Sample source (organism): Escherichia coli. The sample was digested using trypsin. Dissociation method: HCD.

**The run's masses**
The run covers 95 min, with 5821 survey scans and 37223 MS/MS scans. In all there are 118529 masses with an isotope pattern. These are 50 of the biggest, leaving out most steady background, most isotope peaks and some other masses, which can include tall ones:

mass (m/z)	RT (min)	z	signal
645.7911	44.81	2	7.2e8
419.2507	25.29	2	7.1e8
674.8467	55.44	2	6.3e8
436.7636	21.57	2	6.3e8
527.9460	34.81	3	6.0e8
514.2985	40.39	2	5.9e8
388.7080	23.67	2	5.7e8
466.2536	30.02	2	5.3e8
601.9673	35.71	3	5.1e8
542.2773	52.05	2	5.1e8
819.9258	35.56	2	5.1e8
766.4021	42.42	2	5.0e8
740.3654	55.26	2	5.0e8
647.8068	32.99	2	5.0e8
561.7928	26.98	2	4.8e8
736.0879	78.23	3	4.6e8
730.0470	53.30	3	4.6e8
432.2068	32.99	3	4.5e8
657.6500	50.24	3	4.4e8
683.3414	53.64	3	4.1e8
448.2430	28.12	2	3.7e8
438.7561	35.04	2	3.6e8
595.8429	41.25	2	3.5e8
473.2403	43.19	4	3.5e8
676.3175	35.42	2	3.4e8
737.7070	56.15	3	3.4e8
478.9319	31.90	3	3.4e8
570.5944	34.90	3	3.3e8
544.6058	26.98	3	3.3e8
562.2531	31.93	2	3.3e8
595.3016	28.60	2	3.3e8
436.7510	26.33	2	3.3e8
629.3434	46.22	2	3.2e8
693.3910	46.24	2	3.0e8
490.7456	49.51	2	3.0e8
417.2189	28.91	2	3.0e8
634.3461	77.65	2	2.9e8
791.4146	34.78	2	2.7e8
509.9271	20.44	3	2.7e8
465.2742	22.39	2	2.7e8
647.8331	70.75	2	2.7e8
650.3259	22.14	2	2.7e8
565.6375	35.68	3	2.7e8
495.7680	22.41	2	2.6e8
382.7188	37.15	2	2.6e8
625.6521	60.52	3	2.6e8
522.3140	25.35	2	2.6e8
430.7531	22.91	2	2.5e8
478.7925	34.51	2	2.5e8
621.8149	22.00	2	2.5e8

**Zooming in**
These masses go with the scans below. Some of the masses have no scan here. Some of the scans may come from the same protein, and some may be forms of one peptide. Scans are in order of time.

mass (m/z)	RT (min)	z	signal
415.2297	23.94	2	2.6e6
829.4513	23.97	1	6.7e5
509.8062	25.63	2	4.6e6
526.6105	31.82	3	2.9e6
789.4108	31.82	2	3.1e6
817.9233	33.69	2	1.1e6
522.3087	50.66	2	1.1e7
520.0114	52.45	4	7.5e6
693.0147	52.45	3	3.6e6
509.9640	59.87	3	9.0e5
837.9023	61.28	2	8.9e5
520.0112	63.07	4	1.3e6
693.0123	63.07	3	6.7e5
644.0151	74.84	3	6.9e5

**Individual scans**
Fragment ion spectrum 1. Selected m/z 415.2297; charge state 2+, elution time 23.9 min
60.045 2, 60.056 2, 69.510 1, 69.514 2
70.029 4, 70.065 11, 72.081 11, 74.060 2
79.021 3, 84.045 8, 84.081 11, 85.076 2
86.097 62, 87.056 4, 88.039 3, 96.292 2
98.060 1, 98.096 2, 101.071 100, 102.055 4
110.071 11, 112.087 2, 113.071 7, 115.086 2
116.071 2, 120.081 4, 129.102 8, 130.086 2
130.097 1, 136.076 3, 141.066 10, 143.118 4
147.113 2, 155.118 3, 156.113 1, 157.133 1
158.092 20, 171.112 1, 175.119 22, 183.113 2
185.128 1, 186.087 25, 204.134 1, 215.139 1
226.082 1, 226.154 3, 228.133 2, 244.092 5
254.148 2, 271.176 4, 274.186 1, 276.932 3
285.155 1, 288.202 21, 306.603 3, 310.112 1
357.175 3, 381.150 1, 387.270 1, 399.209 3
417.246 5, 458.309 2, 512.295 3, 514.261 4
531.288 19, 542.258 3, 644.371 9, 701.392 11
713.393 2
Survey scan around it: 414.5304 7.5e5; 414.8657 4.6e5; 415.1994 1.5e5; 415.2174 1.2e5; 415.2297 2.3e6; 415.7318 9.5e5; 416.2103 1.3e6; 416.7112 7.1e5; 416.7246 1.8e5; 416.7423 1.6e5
Assigned peaks: 175.119 y1 +R; 288.202 y2 +I; 417.246 y3 +E; 531.288 y4 +N; 644.371 y5 +L; 701.392 y6 +G; 186.087 b2 +(+57.02)-AG; 542.258 b5 +LNE; 514.261 y4-NH3; 101.071 a1; 158.092 a2; 271.176 a3; 143.118 GL-CO internal; 171.112 GL internal; 226.082 NE-H2O internal; 228.133 LN internal; 244.092 NE internal; 285.155 GLN internal; 357.175 LNE internal; 84.045 imm(E-H2O); 86.097 imm(L/I); 87.056 imm(N); 102.055 imm(E); 112.087 imm(R-NH3)
Putative IDs:
1. (+57.02)-AGLNEIR - strong, 85%
2. something unlisted - very weak, 15%
Protein: Uncharacterized protein YggE (yggE, P0ADS7)

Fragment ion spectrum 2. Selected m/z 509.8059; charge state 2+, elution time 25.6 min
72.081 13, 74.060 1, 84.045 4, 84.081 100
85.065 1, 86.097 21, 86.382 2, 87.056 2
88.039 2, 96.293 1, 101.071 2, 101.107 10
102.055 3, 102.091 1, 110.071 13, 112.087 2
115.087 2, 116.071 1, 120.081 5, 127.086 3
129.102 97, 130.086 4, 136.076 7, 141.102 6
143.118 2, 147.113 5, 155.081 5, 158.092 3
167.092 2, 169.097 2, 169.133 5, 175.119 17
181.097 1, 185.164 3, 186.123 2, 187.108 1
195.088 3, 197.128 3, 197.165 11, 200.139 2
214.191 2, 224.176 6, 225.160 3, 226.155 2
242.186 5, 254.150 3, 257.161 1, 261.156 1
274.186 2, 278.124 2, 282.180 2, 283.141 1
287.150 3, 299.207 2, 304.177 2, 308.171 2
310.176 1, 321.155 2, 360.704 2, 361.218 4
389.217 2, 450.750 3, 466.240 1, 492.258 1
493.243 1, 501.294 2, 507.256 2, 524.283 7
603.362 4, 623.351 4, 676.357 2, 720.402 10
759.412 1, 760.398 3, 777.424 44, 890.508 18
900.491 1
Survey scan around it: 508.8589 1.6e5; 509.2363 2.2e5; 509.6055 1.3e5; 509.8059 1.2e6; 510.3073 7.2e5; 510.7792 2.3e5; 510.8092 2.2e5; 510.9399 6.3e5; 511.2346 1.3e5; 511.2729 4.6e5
Assigned peaks: 175.119 y1 +R; 274.186 y2 +V; 361.218 y3 +S; 524.283 y4 +Y; 623.351 y5 +V; 720.402 y6 +P; 360.704 y6++; 777.424 y7 +G; 389.217 y7++; 890.508 y8 +L; 242.186 b2 +KL; 299.207 b3 +G; 158.092 y1-NH3; 257.161 y2-NH3; 507.256 y4-NH3; 759.412 y7-H2O; 760.398 y7-NH3; 224.176 b2-H2O; 225.160 b2-NH3; 282.180 b3-NH3; 101.107 a1; 214.191 a2; 501.294 parent-NH3++; 254.150 GPV internal; 72.081 imm(V); 84.081 imm(K-NH3); 86.097 imm(L/I); 112.087 imm(R-NH3); 136.076 imm(Y)
Putative IDs:
1. KLGPVYSVR - very strong, 99%
Protein: Uncharacterized protein YggE (yggE, P0ADS7)

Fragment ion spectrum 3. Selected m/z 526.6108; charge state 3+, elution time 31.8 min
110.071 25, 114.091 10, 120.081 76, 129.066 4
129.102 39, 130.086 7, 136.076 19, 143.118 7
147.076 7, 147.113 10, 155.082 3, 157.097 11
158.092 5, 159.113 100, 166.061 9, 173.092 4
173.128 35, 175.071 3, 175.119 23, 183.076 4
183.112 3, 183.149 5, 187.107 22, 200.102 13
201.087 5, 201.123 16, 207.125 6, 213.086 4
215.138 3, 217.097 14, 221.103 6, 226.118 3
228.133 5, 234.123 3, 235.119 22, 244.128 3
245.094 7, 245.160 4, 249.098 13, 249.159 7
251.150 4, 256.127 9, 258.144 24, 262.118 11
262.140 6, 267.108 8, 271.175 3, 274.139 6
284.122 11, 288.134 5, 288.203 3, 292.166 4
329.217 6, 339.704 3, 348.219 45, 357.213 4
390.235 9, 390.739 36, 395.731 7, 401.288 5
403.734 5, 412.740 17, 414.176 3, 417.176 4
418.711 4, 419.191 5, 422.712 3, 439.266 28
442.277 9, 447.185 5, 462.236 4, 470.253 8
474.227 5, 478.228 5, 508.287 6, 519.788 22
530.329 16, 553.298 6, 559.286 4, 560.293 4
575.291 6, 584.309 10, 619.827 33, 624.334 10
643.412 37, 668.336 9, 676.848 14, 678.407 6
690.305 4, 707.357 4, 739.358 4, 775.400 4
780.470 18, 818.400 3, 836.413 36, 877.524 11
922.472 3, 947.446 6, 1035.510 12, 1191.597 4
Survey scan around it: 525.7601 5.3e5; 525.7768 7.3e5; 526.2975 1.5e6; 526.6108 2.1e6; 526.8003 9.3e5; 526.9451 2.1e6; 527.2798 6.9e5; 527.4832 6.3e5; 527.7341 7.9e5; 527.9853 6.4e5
Assigned peaks: 147.113 y1 +K; 262.140 y2 +D; 390.235 y3 +K; 553.298 y4 +Y; 624.334 y5 +A; 739.358 y6 +D; 836.413 y7 +P; 418.711 y7++; 1035.510 y9 +AQ; 1191.597 y11 +GV; 187.107 b2 +SV; 274.139 b3 +S; 129.102 y1-H2O; 130.086 y1-NH3; 244.128 y2-H2O; 818.400 y7-H2O; 947.446 y8-NH3; 474.227 y8-NH3++; 256.127 b3-H2O; 707.357 b14-H2O++; 159.113 a2; 228.133 GVA internal; 258.144 SLG internal; 284.122 PDA internal; 357.213 VSLG internal; 447.185 PDAY internal; 478.228 DAYK internal; 690.305 PDAYKD internal; 136.076 imm(Y)
Putative IDs:
1. SVSLGVAQPDAYKDK - very strong, 99%
Protein: Uncharacterized protein YggE (yggE, P0ADS7)

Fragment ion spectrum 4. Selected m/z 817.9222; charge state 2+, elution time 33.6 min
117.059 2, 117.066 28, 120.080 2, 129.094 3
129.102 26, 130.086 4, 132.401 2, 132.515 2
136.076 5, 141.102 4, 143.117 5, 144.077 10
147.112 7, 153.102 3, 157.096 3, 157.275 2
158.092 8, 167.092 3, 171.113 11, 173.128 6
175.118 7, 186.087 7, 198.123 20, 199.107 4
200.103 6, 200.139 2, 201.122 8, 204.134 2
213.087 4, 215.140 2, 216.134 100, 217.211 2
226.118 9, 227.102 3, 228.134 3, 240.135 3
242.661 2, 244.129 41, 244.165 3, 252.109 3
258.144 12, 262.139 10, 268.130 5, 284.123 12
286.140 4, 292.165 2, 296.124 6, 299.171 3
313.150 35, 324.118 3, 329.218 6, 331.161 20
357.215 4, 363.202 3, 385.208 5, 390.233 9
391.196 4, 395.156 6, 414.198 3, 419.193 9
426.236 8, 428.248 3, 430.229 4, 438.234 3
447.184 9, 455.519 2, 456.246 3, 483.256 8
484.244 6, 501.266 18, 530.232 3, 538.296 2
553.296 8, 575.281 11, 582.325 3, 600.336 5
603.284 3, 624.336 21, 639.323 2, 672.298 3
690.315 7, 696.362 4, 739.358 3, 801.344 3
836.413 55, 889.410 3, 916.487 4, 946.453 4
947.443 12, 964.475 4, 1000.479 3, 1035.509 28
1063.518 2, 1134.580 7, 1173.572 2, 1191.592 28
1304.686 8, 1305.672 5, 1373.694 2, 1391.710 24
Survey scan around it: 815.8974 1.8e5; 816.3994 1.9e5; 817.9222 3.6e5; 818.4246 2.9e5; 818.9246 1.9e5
Relative to scan 3, the neutral mass is about 57.02 Da heavier. Recurring here: scan 3's y2, y3, y4, y5, y6, y7, y9 and y11. Shifted by that mass: that scan's b2 to 244.129, b3 to 331.161.
Assigned peaks: 147.112 y1 +K; 262.139 y2 +D; 390.233 y3 +K; 553.296 y4 +Y; 624.336 y5 +A; 739.358 y6 +D; 836.413 y7 +P; 964.475 y8 +Q; 1035.509 y9 +A; 1134.580 y10 +V; 1191.592 y11 +G; 1304.686 y12 +L; 1391.710 y13 +S; 696.362 y13++; 244.129 b2 +(+57.02)-SV; 331.161 b3 +S; 501.266 b5 +LG; 600.336 b6 +V; 1373.694 b13; 129.102 y1-H2O; 130.086 y1-NH3; 946.453 y8-H2O; 947.443 y8-NH3; 226.118 b2-H2O; 313.150 b3-H2O; 426.236 b4-H2O; 483.256 b5-H2O; 582.325 b6-H2O; 117.066 a1; 216.134 a2; 143.117 LG-CO internal; 157.096 GV internal; 171.113 LG internal; 173.128 SL-CO internal; 200.103 AQ internal; 201.122 SL internal; 213.087 PD internal; 228.134 GVA internal; 240.135 SLG-H2O internal; 258.144 SLG internal; 284.123 PDA internal; 292.165 YK internal; 299.171 VAQ internal; 357.215 VSLG internal; 363.202 AYK internal; 447.184 PDAY internal; 575.281 PDAYK internal; 136.076 imm(Y)
Putative IDs:
1. (+57.02)-SVSLGVAQPDAYKDK - weak, 60%
2. something unlisted - weak, 40%
Protein: Uncharacterized protein YggE (yggE, P0ADS7), if the peptide is right

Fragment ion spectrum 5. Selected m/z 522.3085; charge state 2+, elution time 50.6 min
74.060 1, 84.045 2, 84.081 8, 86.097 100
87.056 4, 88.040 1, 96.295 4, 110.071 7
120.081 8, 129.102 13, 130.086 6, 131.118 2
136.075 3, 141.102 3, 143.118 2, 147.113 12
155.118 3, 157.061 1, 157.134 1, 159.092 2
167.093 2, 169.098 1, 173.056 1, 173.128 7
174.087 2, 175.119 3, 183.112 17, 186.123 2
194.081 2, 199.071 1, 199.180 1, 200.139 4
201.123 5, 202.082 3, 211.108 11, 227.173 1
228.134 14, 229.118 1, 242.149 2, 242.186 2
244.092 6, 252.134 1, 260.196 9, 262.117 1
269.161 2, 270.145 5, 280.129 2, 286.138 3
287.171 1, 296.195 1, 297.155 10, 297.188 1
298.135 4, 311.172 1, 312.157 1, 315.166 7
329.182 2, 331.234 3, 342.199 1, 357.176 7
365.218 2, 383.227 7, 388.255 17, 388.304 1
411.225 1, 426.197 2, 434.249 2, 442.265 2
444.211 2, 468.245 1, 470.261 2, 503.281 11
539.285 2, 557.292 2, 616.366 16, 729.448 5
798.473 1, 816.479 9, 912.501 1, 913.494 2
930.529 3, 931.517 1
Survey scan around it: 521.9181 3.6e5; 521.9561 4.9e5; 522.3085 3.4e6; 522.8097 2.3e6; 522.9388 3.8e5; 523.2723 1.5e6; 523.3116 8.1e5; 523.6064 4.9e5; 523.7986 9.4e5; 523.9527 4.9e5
Assigned peaks: 147.113 y1 +K; 260.196 y2 +L; 331.234 y3 +A; 388.255 y4 +G; 503.281 y5 +D; 616.366 y6 +L; 729.448 y7 +L; 816.479 y8 +S; 930.529 y9 +N; 228.134 b2 +LN; 315.166 b3 +S; 129.102 y1-H2O; 130.086 y1-NH3; 242.186 y2-H2O; 798.473 y8-H2O; 913.494 y9-NH3; 211.108 b2-NH3; 297.155 b3-H2O; 411.225 b4-NH3; 200.139 a2; 287.171 a3; 173.056 DG internal; 173.128 SL-CO internal; 174.087 NS-CO internal; 183.112 SL-H2O internal; 199.180 LL-CO internal; 201.123 SL internal; 202.082 NS internal; 227.173 LL internal; 229.118 LD internal; 242.149 GAL internal; 244.092 DGA internal; 286.138 LDG internal; 342.199 LLD internal; 357.176 LDGA internal; 84.081 imm(K-NH3); 86.097 imm(L/I); 87.056 imm(N); 88.040 imm(D)
Putative IDs:
1. LNSLLDGALK - very strong, 99%
Protein: Uncharacterized protein YggE (yggE, P0ADS7)

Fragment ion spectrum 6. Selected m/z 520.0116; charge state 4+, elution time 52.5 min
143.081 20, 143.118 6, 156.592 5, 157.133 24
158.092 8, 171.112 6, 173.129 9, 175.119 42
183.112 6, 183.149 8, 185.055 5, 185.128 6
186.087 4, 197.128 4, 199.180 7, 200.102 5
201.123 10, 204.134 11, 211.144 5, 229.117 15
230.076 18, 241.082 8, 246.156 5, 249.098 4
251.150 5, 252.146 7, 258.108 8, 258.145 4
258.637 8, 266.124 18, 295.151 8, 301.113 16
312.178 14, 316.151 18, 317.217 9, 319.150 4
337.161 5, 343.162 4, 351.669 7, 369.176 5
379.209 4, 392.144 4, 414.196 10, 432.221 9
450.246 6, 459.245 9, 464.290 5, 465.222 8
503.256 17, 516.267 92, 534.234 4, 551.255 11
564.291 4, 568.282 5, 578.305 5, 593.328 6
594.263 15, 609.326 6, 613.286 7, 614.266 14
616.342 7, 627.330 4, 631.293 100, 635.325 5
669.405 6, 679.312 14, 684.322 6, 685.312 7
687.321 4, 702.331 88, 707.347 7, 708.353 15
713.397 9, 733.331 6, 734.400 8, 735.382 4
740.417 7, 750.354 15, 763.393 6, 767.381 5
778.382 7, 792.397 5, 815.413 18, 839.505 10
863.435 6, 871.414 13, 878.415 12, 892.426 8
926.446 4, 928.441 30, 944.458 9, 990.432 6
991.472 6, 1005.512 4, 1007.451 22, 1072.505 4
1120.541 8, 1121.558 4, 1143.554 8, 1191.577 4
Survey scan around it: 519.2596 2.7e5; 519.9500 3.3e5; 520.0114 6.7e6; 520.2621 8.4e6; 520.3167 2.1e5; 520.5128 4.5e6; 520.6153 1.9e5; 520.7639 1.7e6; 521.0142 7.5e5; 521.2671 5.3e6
Assigned peaks: 175.119 y1 +R; 312.178 y2 +H; 156.592 y2++; 459.245 y3 +F; 516.267 y4 +G; 258.637 y4++; 631.293 y5 +N(+0.98); 316.151 y5++; 702.331 y6 +A; 351.669 y6++; 815.413 y7 +L; 944.458 y8 +E; 1143.554 y10 +AQ; 143.081 b2 +AA; 1005.512 b10; 503.256 b10++; 158.092 y1-NH3; 295.151 y2-NH3; 614.266 y5-NH3; 926.446 y8-H2O; 157.133 AI-CO internal; 185.128 AI internal; 186.087 NA internal; 200.102 QA internal; 201.123 ID-CO internal; 229.117 ID internal; 230.076 DN internal; 251.150 IH internal; 258.108 QE internal; 266.124 HQ internal; 301.113 DNA internal; 337.161 HQA internal; 343.162 IDN internal; 379.209 IHQ internal; 414.196 AIDN internal; 450.246 AIHQ internal; 465.222 HQAQ internal
Putative IDs:
1. AAIDNAIHQAQELAN(+0.98)GFHR - very strong, 99%
Protein: Uncharacterized protein YggE (yggE, P0ADS7)

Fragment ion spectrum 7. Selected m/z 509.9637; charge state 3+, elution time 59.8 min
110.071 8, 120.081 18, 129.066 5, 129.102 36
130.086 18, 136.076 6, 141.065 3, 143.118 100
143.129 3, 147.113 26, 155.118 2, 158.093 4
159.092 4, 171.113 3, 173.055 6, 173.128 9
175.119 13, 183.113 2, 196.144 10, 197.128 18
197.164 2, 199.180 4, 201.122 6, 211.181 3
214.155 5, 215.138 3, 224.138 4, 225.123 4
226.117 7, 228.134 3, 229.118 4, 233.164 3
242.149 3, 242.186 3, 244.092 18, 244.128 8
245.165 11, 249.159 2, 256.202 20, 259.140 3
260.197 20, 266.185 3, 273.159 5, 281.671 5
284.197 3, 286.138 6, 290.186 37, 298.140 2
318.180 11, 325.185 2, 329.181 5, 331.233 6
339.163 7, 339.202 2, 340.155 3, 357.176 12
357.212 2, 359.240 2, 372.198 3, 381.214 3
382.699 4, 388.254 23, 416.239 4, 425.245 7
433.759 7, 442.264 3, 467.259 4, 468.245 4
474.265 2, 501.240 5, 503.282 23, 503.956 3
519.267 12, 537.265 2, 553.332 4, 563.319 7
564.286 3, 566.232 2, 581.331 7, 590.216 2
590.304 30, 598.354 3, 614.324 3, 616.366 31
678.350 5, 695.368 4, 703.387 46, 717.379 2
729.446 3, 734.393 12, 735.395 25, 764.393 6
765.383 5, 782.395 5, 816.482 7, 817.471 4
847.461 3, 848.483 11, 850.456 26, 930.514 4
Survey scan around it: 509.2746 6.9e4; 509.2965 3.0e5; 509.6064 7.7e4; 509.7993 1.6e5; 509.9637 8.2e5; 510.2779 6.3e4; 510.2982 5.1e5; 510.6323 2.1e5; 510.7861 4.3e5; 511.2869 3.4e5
Relative to scan 5, this peptide measures about 484.27 Da heavier. Shared peaks include scan 5's y1, y2, y3, y4, y5, y6, y7 and y8.
Assigned peaks: 147.113 y1 +K; 260.197 y2 +L; 331.233 y3 +A; 388.254 y4 +G; 503.282 y5 +D; 616.366 y6 +L; 729.446 y7 +L; 816.482 y8 +S; 242.149 b2 +QL; 357.176 b3 +D; 598.354 b5 +KL; 129.102 y1-H2O; 130.086 y1-NH3; 242.186 y2-H2O; 224.138 b2-H2O; 225.123 b2-NH3; 339.163 b3-H2O; 467.259 b4-H2O; 468.245 b4-NH3; 581.331 b5-NH3; 695.368 b6-NH3; 214.155 a2; 329.181 a3; 503.956 parent-H2O+++; 244.092 DGA internal; 286.138 LDG internal; 357.212 LDK internal
Putative IDs:
1. QLDKLNSLLDGALK - very strong, 99%
Protein: Uncharacterized protein YggE (yggE, P0ADS7)

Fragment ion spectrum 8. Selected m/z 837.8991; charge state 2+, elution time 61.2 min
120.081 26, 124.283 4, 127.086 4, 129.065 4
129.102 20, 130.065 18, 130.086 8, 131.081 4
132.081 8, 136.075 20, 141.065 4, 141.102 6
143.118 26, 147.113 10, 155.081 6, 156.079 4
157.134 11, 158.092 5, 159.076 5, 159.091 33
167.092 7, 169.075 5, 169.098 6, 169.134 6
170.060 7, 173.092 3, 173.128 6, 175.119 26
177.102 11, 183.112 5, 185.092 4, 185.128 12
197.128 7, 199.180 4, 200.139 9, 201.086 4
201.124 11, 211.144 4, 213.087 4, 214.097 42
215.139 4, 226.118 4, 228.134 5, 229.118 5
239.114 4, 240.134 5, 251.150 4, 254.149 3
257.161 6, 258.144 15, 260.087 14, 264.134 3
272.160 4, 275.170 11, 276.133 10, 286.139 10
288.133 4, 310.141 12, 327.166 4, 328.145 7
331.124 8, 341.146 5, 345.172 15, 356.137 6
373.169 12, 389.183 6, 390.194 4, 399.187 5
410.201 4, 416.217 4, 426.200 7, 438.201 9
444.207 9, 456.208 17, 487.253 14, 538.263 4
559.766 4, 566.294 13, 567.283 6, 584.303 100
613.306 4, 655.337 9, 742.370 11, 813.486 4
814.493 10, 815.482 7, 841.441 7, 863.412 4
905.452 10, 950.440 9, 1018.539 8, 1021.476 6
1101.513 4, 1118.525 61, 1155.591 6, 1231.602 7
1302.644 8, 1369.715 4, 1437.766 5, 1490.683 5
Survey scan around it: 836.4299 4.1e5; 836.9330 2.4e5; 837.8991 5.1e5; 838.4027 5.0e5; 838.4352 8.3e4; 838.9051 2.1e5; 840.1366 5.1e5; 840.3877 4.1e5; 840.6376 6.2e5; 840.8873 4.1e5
Assigned peaks: 147.113 y1 +K; 275.170 y2 +Q; 390.194 y3 +D; 487.253 y4 +P; 584.303 y5 +P; 655.337 y6 +A; 742.370 y7 +S; 841.441 y8 +V; 1302.644 y12; 373.169 b2 +WW; 129.102 y1-H2O; 130.086 y1-NH3; 257.161 y2-H2O; 258.144 y2-NH3; 566.294 y5-H2O; 567.283 y5-NH3; 345.172 a2; 310.141 PPD internal; 341.146 PDQ internal; 438.201 PPDQ internal; 120.081 imm(F); 159.091 imm(W)
Putative IDs:
1. WWGEFQVSAPPDQK - very strong, 99%
Protein: Poly(A) polymerase I (pcnB, P0ABF3)

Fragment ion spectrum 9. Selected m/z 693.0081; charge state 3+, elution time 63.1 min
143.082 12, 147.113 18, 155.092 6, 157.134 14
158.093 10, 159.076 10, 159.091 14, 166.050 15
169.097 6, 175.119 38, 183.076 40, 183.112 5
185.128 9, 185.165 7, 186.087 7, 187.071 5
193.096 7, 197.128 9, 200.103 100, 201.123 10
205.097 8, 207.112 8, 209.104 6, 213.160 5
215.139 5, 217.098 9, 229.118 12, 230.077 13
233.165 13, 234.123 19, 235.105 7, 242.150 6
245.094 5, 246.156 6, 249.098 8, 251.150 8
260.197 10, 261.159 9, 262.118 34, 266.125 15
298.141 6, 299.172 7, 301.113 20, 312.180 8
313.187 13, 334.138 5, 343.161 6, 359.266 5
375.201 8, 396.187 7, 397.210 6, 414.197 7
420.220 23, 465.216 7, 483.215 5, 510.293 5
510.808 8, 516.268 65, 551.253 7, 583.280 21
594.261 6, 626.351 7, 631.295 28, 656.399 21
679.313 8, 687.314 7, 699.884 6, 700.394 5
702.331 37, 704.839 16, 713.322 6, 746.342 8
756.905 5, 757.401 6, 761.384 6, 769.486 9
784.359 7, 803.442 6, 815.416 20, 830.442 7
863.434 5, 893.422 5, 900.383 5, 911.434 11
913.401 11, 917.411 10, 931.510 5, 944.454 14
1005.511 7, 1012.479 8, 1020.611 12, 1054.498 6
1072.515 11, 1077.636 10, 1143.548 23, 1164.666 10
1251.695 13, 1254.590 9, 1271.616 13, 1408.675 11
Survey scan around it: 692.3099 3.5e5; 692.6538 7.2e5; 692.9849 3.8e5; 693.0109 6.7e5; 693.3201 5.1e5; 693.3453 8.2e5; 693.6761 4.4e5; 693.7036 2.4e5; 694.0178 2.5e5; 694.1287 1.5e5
Same neutral mass as scan 6, in a different charge state, but 11 min later. Shared peaks include that scan's y1, y2, y4, y5, y6, y7, y8 and y10.
Assigned peaks: 175.119 y1 +R; 312.180 y2 +H; 516.268 y4 +GF; 631.295 y5 +N(+0.98); 702.331 y6 +A; 815.416 y7 +L; 944.454 y8 +E; 1072.515 y9 +Q; 1143.548 y10 +A; 1271.616 y11 +Q; 1408.675 y12 +H; 704.839 y12++; 761.384 y13++ +I; 911.434 y16++ +DNA; 143.082 b2 +AA; 1005.511 b10; 158.093 y1-NH3; 1054.498 y9-H2O; 1254.590 y11-NH3; 299.172 NAI internal; 301.113 DNA internal; 343.161 IDN internal; 414.197 AIDN internal
Putative IDs:
1. AAIDNAIHQAQELAN(+0.98)GFHR - strong, 90%
Protein: Uncharacterized protein YggE (yggE, P0ADS7)

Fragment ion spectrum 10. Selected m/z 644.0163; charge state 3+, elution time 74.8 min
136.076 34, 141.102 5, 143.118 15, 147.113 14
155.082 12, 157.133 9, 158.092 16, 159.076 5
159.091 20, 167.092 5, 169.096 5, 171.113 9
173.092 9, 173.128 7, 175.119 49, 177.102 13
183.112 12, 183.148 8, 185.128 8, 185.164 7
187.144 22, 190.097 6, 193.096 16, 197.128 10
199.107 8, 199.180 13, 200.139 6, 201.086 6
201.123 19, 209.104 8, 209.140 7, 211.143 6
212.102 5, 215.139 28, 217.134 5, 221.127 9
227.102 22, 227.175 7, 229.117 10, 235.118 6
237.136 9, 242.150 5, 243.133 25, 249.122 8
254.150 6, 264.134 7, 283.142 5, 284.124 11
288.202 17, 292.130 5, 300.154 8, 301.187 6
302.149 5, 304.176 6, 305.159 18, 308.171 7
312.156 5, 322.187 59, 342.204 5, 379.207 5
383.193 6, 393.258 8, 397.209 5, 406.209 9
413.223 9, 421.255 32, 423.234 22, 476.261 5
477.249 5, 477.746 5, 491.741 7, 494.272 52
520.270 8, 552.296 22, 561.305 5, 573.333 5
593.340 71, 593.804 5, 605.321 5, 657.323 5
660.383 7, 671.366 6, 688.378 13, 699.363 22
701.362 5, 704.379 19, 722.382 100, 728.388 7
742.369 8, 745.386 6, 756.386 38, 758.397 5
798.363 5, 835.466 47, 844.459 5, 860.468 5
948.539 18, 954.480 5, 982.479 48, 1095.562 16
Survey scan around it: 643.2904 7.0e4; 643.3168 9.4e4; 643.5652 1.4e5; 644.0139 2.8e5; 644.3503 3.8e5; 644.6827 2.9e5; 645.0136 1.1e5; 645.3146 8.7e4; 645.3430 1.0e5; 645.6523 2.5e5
Assigned peaks: 175.119 y1 +R; 423.234 y3 +TF; 494.272 y4 +A; 593.340 y5 +V; 722.382 y6 +E; 835.466 y7 +I; 185.128 b2 +LA; 322.187 b3 +H; 421.255 b4 +V; 552.296 b5 +M; 699.363 b6 +F; 756.386 b7 +G; 982.479 b9 +PE; 491.741 b9++; 1095.562 b10 +I; 158.092 y1-NH3; 305.159 y2-NH3; 406.209 y3-NH3; 476.261 y4-H2O; 477.249 y4-NH3; 304.176 b3-H2O; 157.133 a2; 393.258 a4; 671.366 a6; 728.388 a7; 954.480 a9; 143.118 VA-CO internal; 155.082 GP internal; 171.113 VA internal; 173.092 AT internal; 199.107 PE-CO internal; 199.180 II-CO internal; 201.123 EV-CO internal; 209.104 AH internal; 209.140 HV-CO internal; 215.139 EI-CO internal; 221.127 TF-CO internal; 227.102 PE internal; 227.175 II internal; 229.117 EV internal; 237.136 HV internal; 243.133 EI internal; 249.122 TF internal; 284.124 GPE internal; 300.154 EVA internal; 302.149 FGP internal; 308.171 AHV internal; 342.204 IEV internal; 397.209 GPEI internal
Putative IDs:
1. LAHVMFGPEIIEVATFR - very strong, 99%
Protein: Poly(A) polymerase I (pcnB, P0ABF3)

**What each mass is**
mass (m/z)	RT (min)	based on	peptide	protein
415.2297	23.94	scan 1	(+57.02)-AGLNEIR	yggE
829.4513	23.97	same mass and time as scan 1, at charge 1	(+57.02)-AGLNEIR	yggE
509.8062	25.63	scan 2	KLGPVYSVR	yggE
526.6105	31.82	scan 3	SVSLGVAQPDAYKDK	yggE
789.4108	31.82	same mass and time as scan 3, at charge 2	SVSLGVAQPDAYKDK	yggE
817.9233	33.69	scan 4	(+57.02)-SVSLGVAQPDAYKDK (uncertain)	yggE, if the peptide is right
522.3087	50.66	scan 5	LNSLLDGALK	yggE
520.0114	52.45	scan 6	AAIDNAIHQAQELAN(+0.98)GFHR	yggE
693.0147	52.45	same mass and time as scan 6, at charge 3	AAIDNAIHQAQELAN(+0.98)GFHR	yggE
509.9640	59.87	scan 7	QLDKLNSLLDGALK	yggE
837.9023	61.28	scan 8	WWGEFQVSAPPDQK	pcnB
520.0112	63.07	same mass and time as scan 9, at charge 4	AAIDNAIHQAQELAN(+0.98)GFHR	yggE
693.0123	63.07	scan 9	AAIDNAIHQAQELAN(+0.98)GFHR	yggE
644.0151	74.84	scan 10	LAHVMFGPEIIEVATFR	pcnB

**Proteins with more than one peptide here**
- Scans 1, 2, 3, 5, 6, 7 and 9: 6 peptides of Uncharacterized protein YggE (yggE, P0ADS7). These scans cover residues 121-156 and 160-187 of its 246 residues. Scan 4 may belong here too.
- Scans 8 and 10: 2 peptides of Poly(A) polymerase I (pcnB, P0ABF3). These scans cover residues 108-124 and 422-435 of its 465 residues.